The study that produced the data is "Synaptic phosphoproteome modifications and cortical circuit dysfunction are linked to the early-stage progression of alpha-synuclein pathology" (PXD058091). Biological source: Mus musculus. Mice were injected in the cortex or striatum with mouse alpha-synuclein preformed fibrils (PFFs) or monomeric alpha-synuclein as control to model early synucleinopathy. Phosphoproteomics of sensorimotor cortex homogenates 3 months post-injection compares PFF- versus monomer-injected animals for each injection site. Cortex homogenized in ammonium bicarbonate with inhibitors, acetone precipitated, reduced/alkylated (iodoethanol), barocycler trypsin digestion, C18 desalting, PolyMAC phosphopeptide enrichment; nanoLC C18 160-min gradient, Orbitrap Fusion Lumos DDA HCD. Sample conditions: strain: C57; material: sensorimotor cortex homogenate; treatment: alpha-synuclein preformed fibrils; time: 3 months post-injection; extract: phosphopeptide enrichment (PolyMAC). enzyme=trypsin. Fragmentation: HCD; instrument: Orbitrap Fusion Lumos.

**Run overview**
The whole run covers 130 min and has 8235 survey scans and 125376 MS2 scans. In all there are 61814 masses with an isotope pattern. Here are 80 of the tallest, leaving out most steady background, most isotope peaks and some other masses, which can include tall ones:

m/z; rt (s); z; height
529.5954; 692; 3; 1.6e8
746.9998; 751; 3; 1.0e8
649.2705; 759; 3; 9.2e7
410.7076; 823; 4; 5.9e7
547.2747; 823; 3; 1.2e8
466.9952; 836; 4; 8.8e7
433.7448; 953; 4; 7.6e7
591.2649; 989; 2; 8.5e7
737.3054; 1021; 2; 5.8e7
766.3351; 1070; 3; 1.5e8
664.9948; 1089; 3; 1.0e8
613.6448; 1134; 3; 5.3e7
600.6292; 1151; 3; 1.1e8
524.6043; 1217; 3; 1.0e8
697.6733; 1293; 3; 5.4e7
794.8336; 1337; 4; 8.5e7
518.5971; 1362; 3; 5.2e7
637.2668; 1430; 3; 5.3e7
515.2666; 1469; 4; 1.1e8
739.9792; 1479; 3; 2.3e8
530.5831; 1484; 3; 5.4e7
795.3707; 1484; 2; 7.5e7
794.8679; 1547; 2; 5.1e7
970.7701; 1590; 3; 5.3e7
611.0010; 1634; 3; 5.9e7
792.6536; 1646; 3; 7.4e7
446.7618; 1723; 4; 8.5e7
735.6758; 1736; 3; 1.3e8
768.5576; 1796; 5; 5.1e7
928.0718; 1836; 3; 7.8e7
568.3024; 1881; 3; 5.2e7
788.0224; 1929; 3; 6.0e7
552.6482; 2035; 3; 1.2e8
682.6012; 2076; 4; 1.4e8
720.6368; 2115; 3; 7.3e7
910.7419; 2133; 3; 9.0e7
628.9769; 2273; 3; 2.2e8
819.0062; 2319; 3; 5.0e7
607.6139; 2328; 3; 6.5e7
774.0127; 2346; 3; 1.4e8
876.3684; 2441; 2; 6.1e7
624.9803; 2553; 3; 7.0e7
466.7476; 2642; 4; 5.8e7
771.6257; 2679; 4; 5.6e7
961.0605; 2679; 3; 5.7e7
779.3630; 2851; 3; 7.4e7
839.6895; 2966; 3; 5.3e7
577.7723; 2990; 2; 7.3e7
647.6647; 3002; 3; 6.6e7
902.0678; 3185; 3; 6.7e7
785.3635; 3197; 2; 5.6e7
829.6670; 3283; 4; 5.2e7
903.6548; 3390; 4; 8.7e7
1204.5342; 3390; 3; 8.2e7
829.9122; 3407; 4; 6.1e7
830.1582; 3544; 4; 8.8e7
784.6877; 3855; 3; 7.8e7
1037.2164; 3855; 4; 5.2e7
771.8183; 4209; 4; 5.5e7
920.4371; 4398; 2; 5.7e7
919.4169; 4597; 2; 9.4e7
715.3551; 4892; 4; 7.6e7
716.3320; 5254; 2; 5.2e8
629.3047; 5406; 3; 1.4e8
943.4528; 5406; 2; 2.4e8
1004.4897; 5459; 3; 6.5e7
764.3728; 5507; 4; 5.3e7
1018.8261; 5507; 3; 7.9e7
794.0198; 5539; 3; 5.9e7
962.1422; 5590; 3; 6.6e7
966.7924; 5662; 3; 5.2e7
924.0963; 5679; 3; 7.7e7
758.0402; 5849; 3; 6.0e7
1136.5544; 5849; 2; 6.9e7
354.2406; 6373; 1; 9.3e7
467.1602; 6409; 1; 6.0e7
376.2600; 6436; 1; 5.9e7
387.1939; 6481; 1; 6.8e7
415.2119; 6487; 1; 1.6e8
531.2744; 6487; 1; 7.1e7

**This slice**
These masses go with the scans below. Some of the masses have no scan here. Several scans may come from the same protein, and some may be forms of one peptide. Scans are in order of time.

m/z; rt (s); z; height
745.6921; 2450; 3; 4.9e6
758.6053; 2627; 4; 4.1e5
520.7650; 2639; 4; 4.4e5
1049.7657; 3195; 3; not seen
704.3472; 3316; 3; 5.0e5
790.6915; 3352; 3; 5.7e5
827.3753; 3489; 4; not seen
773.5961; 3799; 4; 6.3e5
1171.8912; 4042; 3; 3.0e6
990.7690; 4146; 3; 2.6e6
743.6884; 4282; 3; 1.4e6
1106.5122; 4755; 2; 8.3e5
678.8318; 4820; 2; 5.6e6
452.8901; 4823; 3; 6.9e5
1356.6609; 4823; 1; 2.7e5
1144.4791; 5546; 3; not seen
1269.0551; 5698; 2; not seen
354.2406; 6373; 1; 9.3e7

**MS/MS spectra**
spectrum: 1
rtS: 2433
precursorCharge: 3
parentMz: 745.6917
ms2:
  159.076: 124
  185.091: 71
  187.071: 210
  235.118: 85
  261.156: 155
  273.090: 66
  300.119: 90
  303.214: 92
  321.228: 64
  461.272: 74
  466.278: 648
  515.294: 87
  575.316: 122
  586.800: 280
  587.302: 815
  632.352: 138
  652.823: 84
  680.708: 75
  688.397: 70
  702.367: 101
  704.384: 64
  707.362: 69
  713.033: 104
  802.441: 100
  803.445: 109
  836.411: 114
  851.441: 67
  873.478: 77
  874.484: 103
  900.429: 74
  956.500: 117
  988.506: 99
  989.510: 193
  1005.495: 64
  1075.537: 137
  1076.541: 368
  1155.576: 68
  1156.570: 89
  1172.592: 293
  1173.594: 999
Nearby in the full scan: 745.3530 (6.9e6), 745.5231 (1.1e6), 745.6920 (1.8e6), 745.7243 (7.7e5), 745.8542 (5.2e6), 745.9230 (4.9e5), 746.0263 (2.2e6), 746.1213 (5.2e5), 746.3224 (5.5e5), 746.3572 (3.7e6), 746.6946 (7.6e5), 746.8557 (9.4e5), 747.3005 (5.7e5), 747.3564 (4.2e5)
Fragment matches: 321.228: b3-H2O, 466.278: y4, 632.352: y6-H3PO4, 704.384: b14-H3PO4++, 713.033: parent-H3PO4+++, 836.411: b16-H3PO4++
Likeliest peptide: KPLSVSPSTDGLRS(ph)PS(ph)PPPR
Confidence: very weak, 25%
Alternative assignments: KPLSVS(ph)PSTDGLRSPS(ph)PPPR [very weak, 10%]; KPLS(ph)VSPSTDGLRSPS(ph)PPPR [very weak, 10%]; KPLSVSPS(ph)TDGLRSPS(ph)PPPR [very weak, 5%]
These differ only in where the modification sits.
Likely interfering peptide: DAMPSDANLNSINK [z=2] - 187.071: b2, 261.156: y2, 461.272: y4, 575.316: y5, 688.397: y6, 802.441: y7, 873.478: y8, 988.506: y9, 1075.537: y10, 1172.592: y11

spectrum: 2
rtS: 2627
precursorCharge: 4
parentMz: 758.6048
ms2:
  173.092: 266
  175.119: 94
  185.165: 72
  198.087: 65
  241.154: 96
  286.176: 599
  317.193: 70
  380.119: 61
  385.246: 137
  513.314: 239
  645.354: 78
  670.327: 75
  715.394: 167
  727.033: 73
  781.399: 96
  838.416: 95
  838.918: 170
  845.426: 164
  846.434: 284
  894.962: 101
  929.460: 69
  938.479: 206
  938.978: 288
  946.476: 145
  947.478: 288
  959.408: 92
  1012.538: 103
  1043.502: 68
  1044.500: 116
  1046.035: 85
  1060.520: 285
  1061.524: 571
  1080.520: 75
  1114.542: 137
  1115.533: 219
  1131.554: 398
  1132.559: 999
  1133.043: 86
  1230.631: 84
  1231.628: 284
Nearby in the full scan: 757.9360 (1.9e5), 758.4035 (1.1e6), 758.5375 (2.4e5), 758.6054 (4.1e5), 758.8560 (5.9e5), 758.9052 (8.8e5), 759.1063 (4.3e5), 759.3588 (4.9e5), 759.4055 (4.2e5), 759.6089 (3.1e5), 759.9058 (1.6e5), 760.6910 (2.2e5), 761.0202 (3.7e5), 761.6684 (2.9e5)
Fragment matches: 838.416: y13++, 838.918: y13++ iso1, 894.962: y14++, 938.479: y15++, 938.978: y15++ iso1, 959.408: b11-H3PO4, 1012.538: y8, 1080.520: y18-NH3++, 1132.559: y19++
Likeliest peptide: T(ph)GSNISGASSDVSLDEQYKHQLEETKK
Confidence: very weak, 20%
Alternative assignments: TGS(ph)NISGASSDVSLDEQYKHQLEETKK [very weak, 20%]; TGSNIS(ph)GASSDVSLDEQYKHQLEETKK [very weak, 20%]
These differ only in where the modification sits.

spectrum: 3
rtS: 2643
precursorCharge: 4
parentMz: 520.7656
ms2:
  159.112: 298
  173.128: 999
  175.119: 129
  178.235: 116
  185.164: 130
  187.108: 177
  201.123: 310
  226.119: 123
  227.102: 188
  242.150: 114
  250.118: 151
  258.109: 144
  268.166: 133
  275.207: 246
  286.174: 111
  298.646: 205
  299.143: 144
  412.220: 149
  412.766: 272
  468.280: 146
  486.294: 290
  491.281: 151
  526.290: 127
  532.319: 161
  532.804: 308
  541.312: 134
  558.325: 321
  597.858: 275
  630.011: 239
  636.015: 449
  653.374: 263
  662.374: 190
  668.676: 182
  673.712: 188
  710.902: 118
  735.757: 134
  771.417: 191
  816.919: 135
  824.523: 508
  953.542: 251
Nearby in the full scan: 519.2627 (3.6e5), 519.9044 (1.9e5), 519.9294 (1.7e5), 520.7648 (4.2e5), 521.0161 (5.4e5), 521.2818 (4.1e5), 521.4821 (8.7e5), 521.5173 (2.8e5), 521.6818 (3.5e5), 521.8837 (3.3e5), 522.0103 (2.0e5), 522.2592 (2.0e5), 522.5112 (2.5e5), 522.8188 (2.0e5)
Fragment matches: 250.118: a2, 412.766: y7++, 468.280: y4-H2O, 486.294: y4, 532.319: y9-H2O++, 532.804: y9-NH3++, 541.312: y9++, 597.858: y10++, 653.374: y11-H2O++, 662.374: y11++, 710.902: y12++, 824.523: y7
Likeliest peptide: NYKSS(ph)PEIQEPIKPLEK
Confidence: weak, 60%
Alternative assignments: NYKS(ph)SPEIQEPIKPLEK [very weak, 15%]; NY(ph)KSSPEIQEPIKPLEK [very weak, 15%]
These differ only in where the modification sits.

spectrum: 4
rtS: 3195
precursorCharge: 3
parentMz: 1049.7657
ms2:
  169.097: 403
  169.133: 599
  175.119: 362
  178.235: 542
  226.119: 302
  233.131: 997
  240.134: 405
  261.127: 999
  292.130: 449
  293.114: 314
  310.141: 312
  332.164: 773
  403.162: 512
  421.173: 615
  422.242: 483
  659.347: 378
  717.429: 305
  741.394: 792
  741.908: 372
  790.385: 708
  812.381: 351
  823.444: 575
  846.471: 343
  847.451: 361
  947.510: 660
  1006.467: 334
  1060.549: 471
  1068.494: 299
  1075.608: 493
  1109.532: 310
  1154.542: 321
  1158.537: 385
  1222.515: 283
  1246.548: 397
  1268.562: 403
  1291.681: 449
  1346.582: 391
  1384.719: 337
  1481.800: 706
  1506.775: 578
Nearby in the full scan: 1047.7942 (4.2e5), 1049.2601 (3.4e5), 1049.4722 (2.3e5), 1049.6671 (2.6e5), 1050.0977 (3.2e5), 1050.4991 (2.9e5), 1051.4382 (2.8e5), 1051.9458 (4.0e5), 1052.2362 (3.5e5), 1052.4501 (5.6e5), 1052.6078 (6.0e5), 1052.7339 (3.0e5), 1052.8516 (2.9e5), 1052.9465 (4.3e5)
Fragment matches: 175.119: y1, 233.131: a2, 261.127: b2, 332.164: b3, 717.429: y6, 846.471: y7, 947.510: y8, 1075.608: y9, 1291.681: y11, 1506.775: y13
Likeliest peptide: M(ox)LAES(ph)DDS(ph)GDEESVSQTDKTELQSTLR
Confidence: very weak, 35%
Alternative assignments: M(ox)LAESDDS(ph)GDEES(ph)VSQTDKTELQSTLR [very weak, 30%]; M(ox)LAES(ph)DDSGDEES(ph)VSQTDKTELQSTLR [very weak, 25%]
These differ only in where the modification sits.

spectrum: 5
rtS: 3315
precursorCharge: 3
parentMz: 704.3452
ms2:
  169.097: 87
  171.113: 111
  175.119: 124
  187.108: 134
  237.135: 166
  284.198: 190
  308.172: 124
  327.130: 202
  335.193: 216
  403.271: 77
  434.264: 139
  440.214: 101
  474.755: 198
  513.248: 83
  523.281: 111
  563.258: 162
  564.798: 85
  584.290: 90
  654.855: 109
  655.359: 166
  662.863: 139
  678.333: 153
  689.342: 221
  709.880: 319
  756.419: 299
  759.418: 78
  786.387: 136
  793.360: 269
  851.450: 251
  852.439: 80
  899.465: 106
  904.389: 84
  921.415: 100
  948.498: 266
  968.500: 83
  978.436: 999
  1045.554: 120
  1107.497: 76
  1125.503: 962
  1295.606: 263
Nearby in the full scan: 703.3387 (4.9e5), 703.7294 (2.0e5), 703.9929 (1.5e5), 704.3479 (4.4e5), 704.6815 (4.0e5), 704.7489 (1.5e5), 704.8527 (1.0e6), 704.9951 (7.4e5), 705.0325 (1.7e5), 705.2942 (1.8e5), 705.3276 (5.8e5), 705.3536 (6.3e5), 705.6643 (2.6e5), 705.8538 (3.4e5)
Fragment matches: 175.119: y1, 237.135: b2, 308.172: b3, 474.755: y10++, 513.248: y5, 523.281: y11++, 564.798: y12-H3PO4++, 584.290: y6, 662.863: y14-H3PO4++, 689.342: b6, 786.387: b7, 851.450: y9, 948.498: y10, 968.500: b9-H3PO4, 1045.554: y11
Likeliest peptide: VHAYFAPVT(ph)PPPAVAGSGHR
Confidence: very strong, 99%
Likely interfering peptide: IGIFGQDEDVTSK [z=2] - 171.113: b2, 284.198: b3, 335.193: y3, 434.264: y4, 678.333: y6, 793.360: y7, 921.415: y8, 978.436: y9, 1125.503: y10, 1295.606: y12

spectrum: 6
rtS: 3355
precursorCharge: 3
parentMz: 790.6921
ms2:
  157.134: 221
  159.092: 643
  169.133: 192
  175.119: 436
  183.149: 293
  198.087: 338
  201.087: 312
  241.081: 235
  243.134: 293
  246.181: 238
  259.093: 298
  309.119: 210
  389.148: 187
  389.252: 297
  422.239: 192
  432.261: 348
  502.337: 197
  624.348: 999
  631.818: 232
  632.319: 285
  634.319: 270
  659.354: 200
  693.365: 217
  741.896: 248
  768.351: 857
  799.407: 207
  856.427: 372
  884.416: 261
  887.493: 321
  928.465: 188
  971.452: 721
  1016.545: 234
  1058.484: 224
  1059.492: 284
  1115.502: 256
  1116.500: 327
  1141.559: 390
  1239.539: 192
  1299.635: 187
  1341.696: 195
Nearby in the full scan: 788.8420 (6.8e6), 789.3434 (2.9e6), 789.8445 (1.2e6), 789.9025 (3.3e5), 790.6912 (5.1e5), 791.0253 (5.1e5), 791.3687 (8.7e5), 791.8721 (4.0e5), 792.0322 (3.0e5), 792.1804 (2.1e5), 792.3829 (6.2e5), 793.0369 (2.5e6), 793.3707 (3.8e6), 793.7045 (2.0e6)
Fragment matches: 175.119: y1, 389.252: y3, 502.337: y4, 887.493: y7, 1016.545: y8, 1341.696: y11
Likeliest peptide: ETTGGAPTM(ox)S(ph)PDLEQEQLTIR
Confidence: weak, 60%
Alternative assignments: ET(ph)TGGAPTM(ox)SPDLEQEQLTIR [very weak, 10%]; ETTGGAPT(ph)M(ox)SPDLEQEQLTIR [very weak, 10%]; ETT(ph)GGAPTM(ox)SPDLEQEQLTIR [very weak, 10%]
These differ only in where the modification sits.

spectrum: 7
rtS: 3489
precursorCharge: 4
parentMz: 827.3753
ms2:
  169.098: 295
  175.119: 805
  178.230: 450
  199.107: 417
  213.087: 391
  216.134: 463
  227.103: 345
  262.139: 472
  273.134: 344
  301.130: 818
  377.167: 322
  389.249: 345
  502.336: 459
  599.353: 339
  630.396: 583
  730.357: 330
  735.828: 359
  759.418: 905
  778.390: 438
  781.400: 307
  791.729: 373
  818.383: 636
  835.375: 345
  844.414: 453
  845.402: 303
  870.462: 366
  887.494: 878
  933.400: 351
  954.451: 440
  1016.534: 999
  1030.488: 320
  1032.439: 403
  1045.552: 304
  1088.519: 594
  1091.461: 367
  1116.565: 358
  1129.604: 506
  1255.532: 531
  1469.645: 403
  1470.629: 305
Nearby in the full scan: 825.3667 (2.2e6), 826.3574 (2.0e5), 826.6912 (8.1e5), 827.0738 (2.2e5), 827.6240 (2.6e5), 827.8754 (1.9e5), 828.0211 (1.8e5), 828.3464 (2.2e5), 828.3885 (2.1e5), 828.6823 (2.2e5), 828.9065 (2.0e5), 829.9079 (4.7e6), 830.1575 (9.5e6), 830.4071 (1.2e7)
Fragment matches: 175.119: y1, 199.107: b2-NH3, 216.134: b2, 389.249: y3, 502.336: y4, 630.396: y5, 870.462: y7-NH3, 887.494: y7, 1016.534: y8, 1129.604: y9, 1469.645: b14
Likeliest peptide: SKYSEDSRETTGGAPTMS(ph)PDLEQEQLTIR
Confidence: moderate, 70%
Alternative assignments: SKYSEDSRETTGGAPT(ph)MSPDLEQEQLTIR [very weak, 10%]
These differ only in where the modification sits.

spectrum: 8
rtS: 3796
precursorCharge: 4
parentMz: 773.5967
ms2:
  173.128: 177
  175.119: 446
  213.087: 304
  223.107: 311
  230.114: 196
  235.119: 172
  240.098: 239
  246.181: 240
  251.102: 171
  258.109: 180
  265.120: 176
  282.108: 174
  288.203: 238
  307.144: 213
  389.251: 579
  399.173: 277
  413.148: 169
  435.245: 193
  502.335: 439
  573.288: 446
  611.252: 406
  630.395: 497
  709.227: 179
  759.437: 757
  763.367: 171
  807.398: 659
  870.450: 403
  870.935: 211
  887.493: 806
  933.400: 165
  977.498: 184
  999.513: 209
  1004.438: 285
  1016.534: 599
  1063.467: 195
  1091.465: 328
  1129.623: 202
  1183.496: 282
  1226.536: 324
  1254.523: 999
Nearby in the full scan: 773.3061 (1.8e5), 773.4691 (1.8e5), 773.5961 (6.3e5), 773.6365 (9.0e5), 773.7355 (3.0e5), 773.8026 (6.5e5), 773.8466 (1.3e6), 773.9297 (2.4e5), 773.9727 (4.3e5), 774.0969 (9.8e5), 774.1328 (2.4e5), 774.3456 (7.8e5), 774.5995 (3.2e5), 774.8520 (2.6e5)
Fragment matches: 175.119: y1, 213.087: PD internal, 223.107: a2, 230.114: EQ-CO internal, 240.098: EQ-H2O internal, 251.102: b2, 258.109: EQ internal, 288.203: y2, 389.251: y3, 435.245: y7-H2O++, 502.335: y4, 630.395: y5, 709.227: PTMS(ph)PD internal, 759.437: y6, 887.493: y7, 999.513: y8-NH3, 1016.534: y8, 1129.623: y9, 1183.496: b11, 1226.536: a12, 1254.523: b12
Likeliest peptide: YSEDSRETTGGAPTMS(ph)PDLEQEQLTIR
Confidence: moderate, 80%
Alternative assignments: YSEDSRETTGGAPT(ph)MSPDLEQEQLTIR [very weak, 10%]
These differ only in where the modification sits.

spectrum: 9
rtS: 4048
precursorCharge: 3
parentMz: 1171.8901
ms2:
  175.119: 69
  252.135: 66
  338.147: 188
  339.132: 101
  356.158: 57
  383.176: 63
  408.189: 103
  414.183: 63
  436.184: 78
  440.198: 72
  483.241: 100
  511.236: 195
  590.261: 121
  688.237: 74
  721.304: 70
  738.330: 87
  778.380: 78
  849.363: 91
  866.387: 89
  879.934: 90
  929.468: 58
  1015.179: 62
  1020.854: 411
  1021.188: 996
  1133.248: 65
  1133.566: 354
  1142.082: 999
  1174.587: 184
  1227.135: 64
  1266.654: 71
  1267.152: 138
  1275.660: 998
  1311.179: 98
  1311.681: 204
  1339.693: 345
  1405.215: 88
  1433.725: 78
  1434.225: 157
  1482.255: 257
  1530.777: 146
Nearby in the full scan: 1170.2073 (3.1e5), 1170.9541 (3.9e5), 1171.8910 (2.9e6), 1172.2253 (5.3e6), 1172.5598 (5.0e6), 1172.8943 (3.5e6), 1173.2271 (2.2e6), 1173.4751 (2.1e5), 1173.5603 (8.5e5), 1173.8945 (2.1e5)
Fragment matches: 175.119: y1, 252.135: PPG internal, 356.158: b4-H3PO4, 383.176: PPGM internal, 414.183: PGMGA internal, 440.198: PPGMG internal, 511.236: PPGMGA internal, 688.237: b7-NH3, 738.330: b8-H3PO4, 778.380: y16-H2O++, 866.387: b10-H3PO4, 879.934: y19++, 929.468: y20++, 1133.566: y25-NH3++, 1142.082: y25++, 1174.587: y12, 1227.135: y27++, 1266.654: y28-H2O++, 1267.152: y28-NH3++, 1275.660: y28++, 1311.179: y29++, 1311.681: y29++ iso1, 1339.693: y30++, 1405.215: y31++, 1433.725: y32++, 1434.225: y32++ iso1, 1482.255: y33++, 1530.777: y34++
Likeliest peptide: QSGT(ph)PPGMGAPGIPGASIVGGAGGREPSTTSGGGQLNR
Confidence: weak, 55%
Alternative assignments: QS(ph)GTPPGMGAPGIPGASIVGGAGGREPSTTSGGGQLNR [very weak, 30%]
These differ only in where the modification sits.

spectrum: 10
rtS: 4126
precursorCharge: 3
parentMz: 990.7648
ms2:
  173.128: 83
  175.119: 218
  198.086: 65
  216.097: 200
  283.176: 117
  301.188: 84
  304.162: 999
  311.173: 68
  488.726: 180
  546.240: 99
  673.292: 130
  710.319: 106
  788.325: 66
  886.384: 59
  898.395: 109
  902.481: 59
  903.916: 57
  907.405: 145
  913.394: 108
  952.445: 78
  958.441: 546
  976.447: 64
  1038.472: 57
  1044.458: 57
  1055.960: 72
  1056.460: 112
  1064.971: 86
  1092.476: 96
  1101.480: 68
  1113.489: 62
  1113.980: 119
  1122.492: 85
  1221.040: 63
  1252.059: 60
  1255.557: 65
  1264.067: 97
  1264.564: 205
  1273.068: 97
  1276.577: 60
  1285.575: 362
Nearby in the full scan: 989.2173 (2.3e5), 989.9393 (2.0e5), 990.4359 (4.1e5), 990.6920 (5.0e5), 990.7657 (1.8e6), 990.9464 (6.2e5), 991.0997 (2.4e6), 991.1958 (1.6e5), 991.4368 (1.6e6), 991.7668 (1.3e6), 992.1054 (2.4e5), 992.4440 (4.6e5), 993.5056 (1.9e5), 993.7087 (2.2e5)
Fragment matches: 175.119: y1, 198.086: b3-H2O, 216.097: b3, 304.162: y2, 311.173: b4-H2O, 488.726: y8++, 546.240: y9++, 710.319: b7, 958.441: y8-H2O, 976.447: y8, 1064.971: y18-NH3++
Likeliest peptide: AGSIS(ph)TLDSLDFARYSDDGNRETDER
Confidence: very weak, 20%
Alternative assignments: AGSIST(ph)LDSLDFARYSDDGNRETDER [very weak, 10%]; AGSISTLDS(ph)LDFARYSDDGNRETDER [very weak, 10%]; AGSISTLDSLDFARYS(ph)DDGNRETDER [very weak, 10%]
These differ only in where the modification sits.

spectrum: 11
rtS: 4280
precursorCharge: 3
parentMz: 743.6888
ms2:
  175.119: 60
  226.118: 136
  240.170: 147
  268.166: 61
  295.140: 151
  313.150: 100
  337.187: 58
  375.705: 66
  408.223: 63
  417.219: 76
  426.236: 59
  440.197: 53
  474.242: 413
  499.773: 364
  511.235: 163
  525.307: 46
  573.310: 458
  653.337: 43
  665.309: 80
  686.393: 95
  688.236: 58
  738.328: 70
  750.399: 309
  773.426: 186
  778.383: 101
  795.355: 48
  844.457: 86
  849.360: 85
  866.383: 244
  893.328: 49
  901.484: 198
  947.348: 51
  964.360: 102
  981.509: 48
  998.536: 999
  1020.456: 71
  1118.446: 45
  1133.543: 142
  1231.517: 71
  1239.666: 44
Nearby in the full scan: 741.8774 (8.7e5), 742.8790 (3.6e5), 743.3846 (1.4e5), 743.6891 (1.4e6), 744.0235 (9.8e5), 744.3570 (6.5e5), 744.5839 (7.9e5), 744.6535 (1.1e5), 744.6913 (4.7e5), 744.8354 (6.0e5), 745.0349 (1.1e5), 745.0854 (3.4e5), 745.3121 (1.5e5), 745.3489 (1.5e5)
Fragment matches: 175.119: y1, 226.118: GAP internal, 268.166: PGI internal, 313.150: PGAS internal, 417.219: y5, 426.236: PGASI internal, 440.197: PPGMG internal, 474.242: y6, 499.773: y12++, 511.235: PPGMGA internal, 525.307: PGASIV internal, 573.310: y7, 686.393: y8, 688.236: b7-NH3, 738.328: b8-H3PO4, 773.426: y9, 844.457: y10, 866.383: b10-H3PO4, 893.328: b9, 901.484: y11, 964.360: b10, 981.509: y12-NH3, 998.536: y12, 1020.456: b12-H3PO4, 1133.543: b13-H3PO4, 1231.517: b13
Likeliest peptide: QSGT(ph)PPGMGAPGIPGASIVGGAGGR
Confidence: moderate, 80%
Alternative assignments: QS(ph)GTPPGMGAPGIPGASIVGGAGGR [very weak, 15%]
These differ only in where the modification sits.

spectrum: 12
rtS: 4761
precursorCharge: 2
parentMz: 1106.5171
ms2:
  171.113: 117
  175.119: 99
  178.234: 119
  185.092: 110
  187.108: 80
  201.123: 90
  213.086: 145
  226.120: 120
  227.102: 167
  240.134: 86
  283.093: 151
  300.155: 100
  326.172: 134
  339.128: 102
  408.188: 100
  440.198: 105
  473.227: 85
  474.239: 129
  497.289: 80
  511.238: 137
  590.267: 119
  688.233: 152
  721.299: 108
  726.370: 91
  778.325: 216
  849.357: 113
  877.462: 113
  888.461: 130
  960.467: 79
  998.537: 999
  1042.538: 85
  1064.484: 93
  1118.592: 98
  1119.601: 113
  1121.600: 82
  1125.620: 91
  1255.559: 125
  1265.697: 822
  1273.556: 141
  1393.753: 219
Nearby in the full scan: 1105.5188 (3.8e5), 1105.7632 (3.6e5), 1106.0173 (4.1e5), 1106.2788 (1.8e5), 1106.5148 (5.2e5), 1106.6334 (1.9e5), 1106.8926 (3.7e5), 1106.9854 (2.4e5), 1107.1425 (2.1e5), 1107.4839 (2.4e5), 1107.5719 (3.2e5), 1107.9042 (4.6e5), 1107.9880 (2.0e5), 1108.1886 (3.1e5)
Fragment matches: 171.113: GI internal, 175.119: y1, 201.123: SI internal, 226.120: GAP internal, 339.128: b4-H3PO4, 440.198: PPGMG internal, 474.239: y6, 688.233: b7, 721.299: b8-H3PO4, 778.325: b9-H3PO4, 849.357: b10-H3PO4, 888.461: y21++, 998.537: y12, 1265.697: y15, 1393.753: y17
Likeliest peptide: (pyro)-QSGT(ph)PPGMGAPGIPGASIVGGAGGR
Confidence: moderate, 75%
Alternative assignments: (pyro)-QS(ph)GTPPGMGAPGIPGASIVGGAGGR [very weak, 15%]
These differ only in where the modification sits.

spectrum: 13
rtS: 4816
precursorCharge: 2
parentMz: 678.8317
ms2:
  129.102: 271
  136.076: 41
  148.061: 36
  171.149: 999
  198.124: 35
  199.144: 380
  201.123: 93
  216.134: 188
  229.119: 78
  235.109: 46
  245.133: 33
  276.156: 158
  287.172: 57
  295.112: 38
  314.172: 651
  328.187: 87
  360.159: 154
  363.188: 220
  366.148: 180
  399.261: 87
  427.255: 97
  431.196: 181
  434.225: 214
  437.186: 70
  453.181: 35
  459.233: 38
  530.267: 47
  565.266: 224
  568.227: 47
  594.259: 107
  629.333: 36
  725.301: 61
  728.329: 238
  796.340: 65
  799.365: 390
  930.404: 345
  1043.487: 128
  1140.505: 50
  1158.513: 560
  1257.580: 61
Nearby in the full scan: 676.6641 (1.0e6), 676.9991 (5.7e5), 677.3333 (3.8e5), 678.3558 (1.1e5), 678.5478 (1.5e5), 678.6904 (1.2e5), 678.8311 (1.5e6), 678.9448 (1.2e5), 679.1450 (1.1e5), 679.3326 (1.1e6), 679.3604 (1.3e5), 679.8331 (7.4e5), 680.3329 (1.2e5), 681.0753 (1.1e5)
Fragment matches: 136.076: Y immonium, 148.061: y1, 171.149: a2, 198.124: SK-H2O internal, 199.144: b2, 201.123: DL-CO internal, 216.134: SK internal, 229.119: DL internal, 235.109: AY internal, 245.133: LM internal, 276.156: y2, 287.172: ASK internal, 295.112: YM internal, 314.172: b3, 328.187: VDL internal, 360.159: DLM internal, 363.188: y3, 366.148: MAY internal, 399.261: a4, 427.255: b4, 431.196: DLMA internal, 434.225: y4, 437.186: AYMA internal, 453.181: YMAS internal, 565.266: y5, 629.333: b6, 728.329: y6, 799.365: y7, 930.404: y8, 1043.487: y9, 1140.505: y10-H2O, 1158.513: y10, 1257.580: y11
Likeliest peptide: VVDLMAYMASKE
Confidence: very strong, 99%

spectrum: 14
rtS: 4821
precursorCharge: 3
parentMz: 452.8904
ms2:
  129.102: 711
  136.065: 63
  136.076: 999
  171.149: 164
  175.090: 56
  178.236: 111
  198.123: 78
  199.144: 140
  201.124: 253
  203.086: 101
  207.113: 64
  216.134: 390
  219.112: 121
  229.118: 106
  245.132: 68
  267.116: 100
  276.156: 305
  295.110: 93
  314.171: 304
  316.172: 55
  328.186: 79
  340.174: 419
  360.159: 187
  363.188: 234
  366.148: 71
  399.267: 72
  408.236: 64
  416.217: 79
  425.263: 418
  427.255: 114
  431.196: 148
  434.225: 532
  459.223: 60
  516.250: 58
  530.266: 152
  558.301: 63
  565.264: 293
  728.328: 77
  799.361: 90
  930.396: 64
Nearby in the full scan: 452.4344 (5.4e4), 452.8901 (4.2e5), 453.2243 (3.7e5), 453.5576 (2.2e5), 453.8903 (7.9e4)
The same neutral mass as scan 13, in a different charge state and at about the same time. Recurring here: scan 13's b3, b4, y2, y3, y4, y5, y6 and y7.
Fragment matches: 136.076: Y immonium, 171.149: a2, 175.090: MA-CO internal, 198.123: SK-H2O internal, 199.144: b2, 201.124: DL-CO internal, 203.086: MA internal, 216.134: SK internal, 229.118: DL internal, 245.132: LM internal, 267.116: YM-CO internal, 276.156: y2, 295.110: YM internal, 314.171: b3, 316.172: LMA internal, 328.186: VDL internal, 360.159: DLM internal, 363.188: y3, 366.148: MAY internal, 416.217: y4-H2O, 427.255: b4, 431.196: DLMA internal, 434.225: y4, 558.301: b5, 565.264: y5, 728.328: y6, 799.361: y7
Likeliest peptide: VVDLMAYMASKE
Confidence: very strong, 99%

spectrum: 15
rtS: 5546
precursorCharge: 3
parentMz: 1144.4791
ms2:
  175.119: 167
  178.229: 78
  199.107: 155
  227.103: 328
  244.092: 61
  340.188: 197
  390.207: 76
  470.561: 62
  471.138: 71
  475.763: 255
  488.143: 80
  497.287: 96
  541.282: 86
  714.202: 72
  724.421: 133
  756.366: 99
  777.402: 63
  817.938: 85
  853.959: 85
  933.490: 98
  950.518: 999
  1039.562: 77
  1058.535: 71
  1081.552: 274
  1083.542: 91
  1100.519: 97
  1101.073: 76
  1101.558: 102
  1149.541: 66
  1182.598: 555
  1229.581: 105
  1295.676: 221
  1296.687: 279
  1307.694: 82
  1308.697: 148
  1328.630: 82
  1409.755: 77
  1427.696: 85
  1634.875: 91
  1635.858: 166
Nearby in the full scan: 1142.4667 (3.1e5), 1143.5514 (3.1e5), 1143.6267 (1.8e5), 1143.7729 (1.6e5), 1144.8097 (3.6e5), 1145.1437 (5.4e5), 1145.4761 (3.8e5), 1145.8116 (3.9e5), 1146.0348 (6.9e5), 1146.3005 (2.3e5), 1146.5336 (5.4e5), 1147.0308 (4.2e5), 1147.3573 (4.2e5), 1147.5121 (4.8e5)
Fragment matches: 175.119: y1, 199.107: PE-CO internal, 227.103: PE internal, 244.092: EN internal, 340.188: PEI internal, 475.763: y8++, 488.143: b5-H3PO4, 497.287: y4, 541.282: y9++, 724.421: y6, 817.938: y14++, 933.490: y8-NH3, 950.518: y8, 1081.552: y9, 1182.598: y10, 1295.676: y11, 1296.687: y11 iso1, 1634.875: y14
Likeliest peptide: GDMS(ph)DEDDENEFFDAPEIITMPENLGHKR
Confidence: strong, 90%

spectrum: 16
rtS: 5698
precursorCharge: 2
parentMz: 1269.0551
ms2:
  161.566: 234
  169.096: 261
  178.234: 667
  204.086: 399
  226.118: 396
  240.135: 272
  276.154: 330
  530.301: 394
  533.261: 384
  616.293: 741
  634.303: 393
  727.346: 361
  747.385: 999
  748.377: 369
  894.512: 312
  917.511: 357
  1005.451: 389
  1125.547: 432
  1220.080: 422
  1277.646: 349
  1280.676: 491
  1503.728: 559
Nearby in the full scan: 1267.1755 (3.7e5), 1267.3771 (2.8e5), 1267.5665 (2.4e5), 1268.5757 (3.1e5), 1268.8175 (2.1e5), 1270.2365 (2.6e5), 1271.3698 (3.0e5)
Fragment matches: 276.154: y2, 533.261: y5, 616.293: y6-H2O, 634.303: y6, 747.385: y7, 917.511: y9
Likeliest peptide: YVEDTDGSS(ph)PEDLMAVLTGAEEK with an M+1 precursor
Confidence: weak, 40%
Alternative assignments: YVEDTDGS(ph)SPEDLMAVLTGAEEK with an M+1 precursor [very weak, 10%]
These differ only in where the modification sits.

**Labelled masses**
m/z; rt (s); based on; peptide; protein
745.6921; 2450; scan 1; KPLSVSPSTDGLRS(ph)PS(ph)PPPR (only a guess); Sorbs2 (or a close relative), if the peptide is right
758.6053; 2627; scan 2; T(ph)GSNISGASSDVSLDEQYKHQLEETKK (only a guess); Osbp, if the peptide is right
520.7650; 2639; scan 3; NYKSS(ph)PEIQEPIKPLEK (site uncertain); Relch
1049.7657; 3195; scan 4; M(ox)LAES(ph)DDS(ph)GDEESVSQTDKTELQSTLR (site uncertain); Osbp
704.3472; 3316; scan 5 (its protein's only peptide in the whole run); VHAYFAPVT(ph)PPPAVAGSGHR; Fbxl2 (rests on one peptide)
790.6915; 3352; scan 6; ETTGGAPTM(ox)S(ph)PDLEQEQLTIR (site uncertain); Rtn3
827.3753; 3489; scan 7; SKYSEDSRETTGGAPTMS(ph)PDLEQEQLTIR (site uncertain); Rtn3
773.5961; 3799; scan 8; YSEDSRETTGGAPTMS(ph)PDLEQEQLTIR (site uncertain); Rtn3
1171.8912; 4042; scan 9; QSGT(ph)PPGMGAPGIPGASIVGGAGGREPSTTSGGGQLNR (site uncertain); Relch
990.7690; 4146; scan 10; AGSIS(ph)TLDSLDFARYSDDGNRETDER (only a guess); Relch, if the peptide is right
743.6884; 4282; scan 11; QSGT(ph)PPGMGAPGIPGASIVGGAGGR (site uncertain); Relch
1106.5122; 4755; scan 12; (pyro)-QSGT(ph)PPGMGAPGIPGASIVGGAGGR (site uncertain); Relch
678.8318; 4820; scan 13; VVDLMAYMASKE; Gapdh
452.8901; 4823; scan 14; VVDLMAYMASKE; Gapdh
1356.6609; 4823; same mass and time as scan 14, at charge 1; VVDLMAYMASKE; Gapdh
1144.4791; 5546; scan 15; GDMS(ph)DEDDENEFFDAPEIITMPENLGHKR; Osbp
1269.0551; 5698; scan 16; YVEDTDGSS(ph)PEDLMAVLTGAEEK with an M+1 precursor (only a guess); Rtn3, if the peptide is right
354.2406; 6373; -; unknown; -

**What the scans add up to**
- Scans 3, 9, 11 and 12: 3 peptides of RAB11-binding protein RELCH (Relch, Q148V7). These scans cover residues 140-177 and 240-256 of its 1216 residues. Scan 10 may belong here too.
- Scans 4 and 15: 2 peptides of Oxysterol-binding protein 1 (Osbp, Q3B7Z2). These scans cover residues 184-210 and 346-374 of its 805 residues. Scan 2 may belong here too.
- Scans 6, 7 and 8: 3 peptides of Reticulon-3 (Rtn3, Q9ES97). These scans cover residues 656-684 of its 964 residues. Scan 16 may belong here too.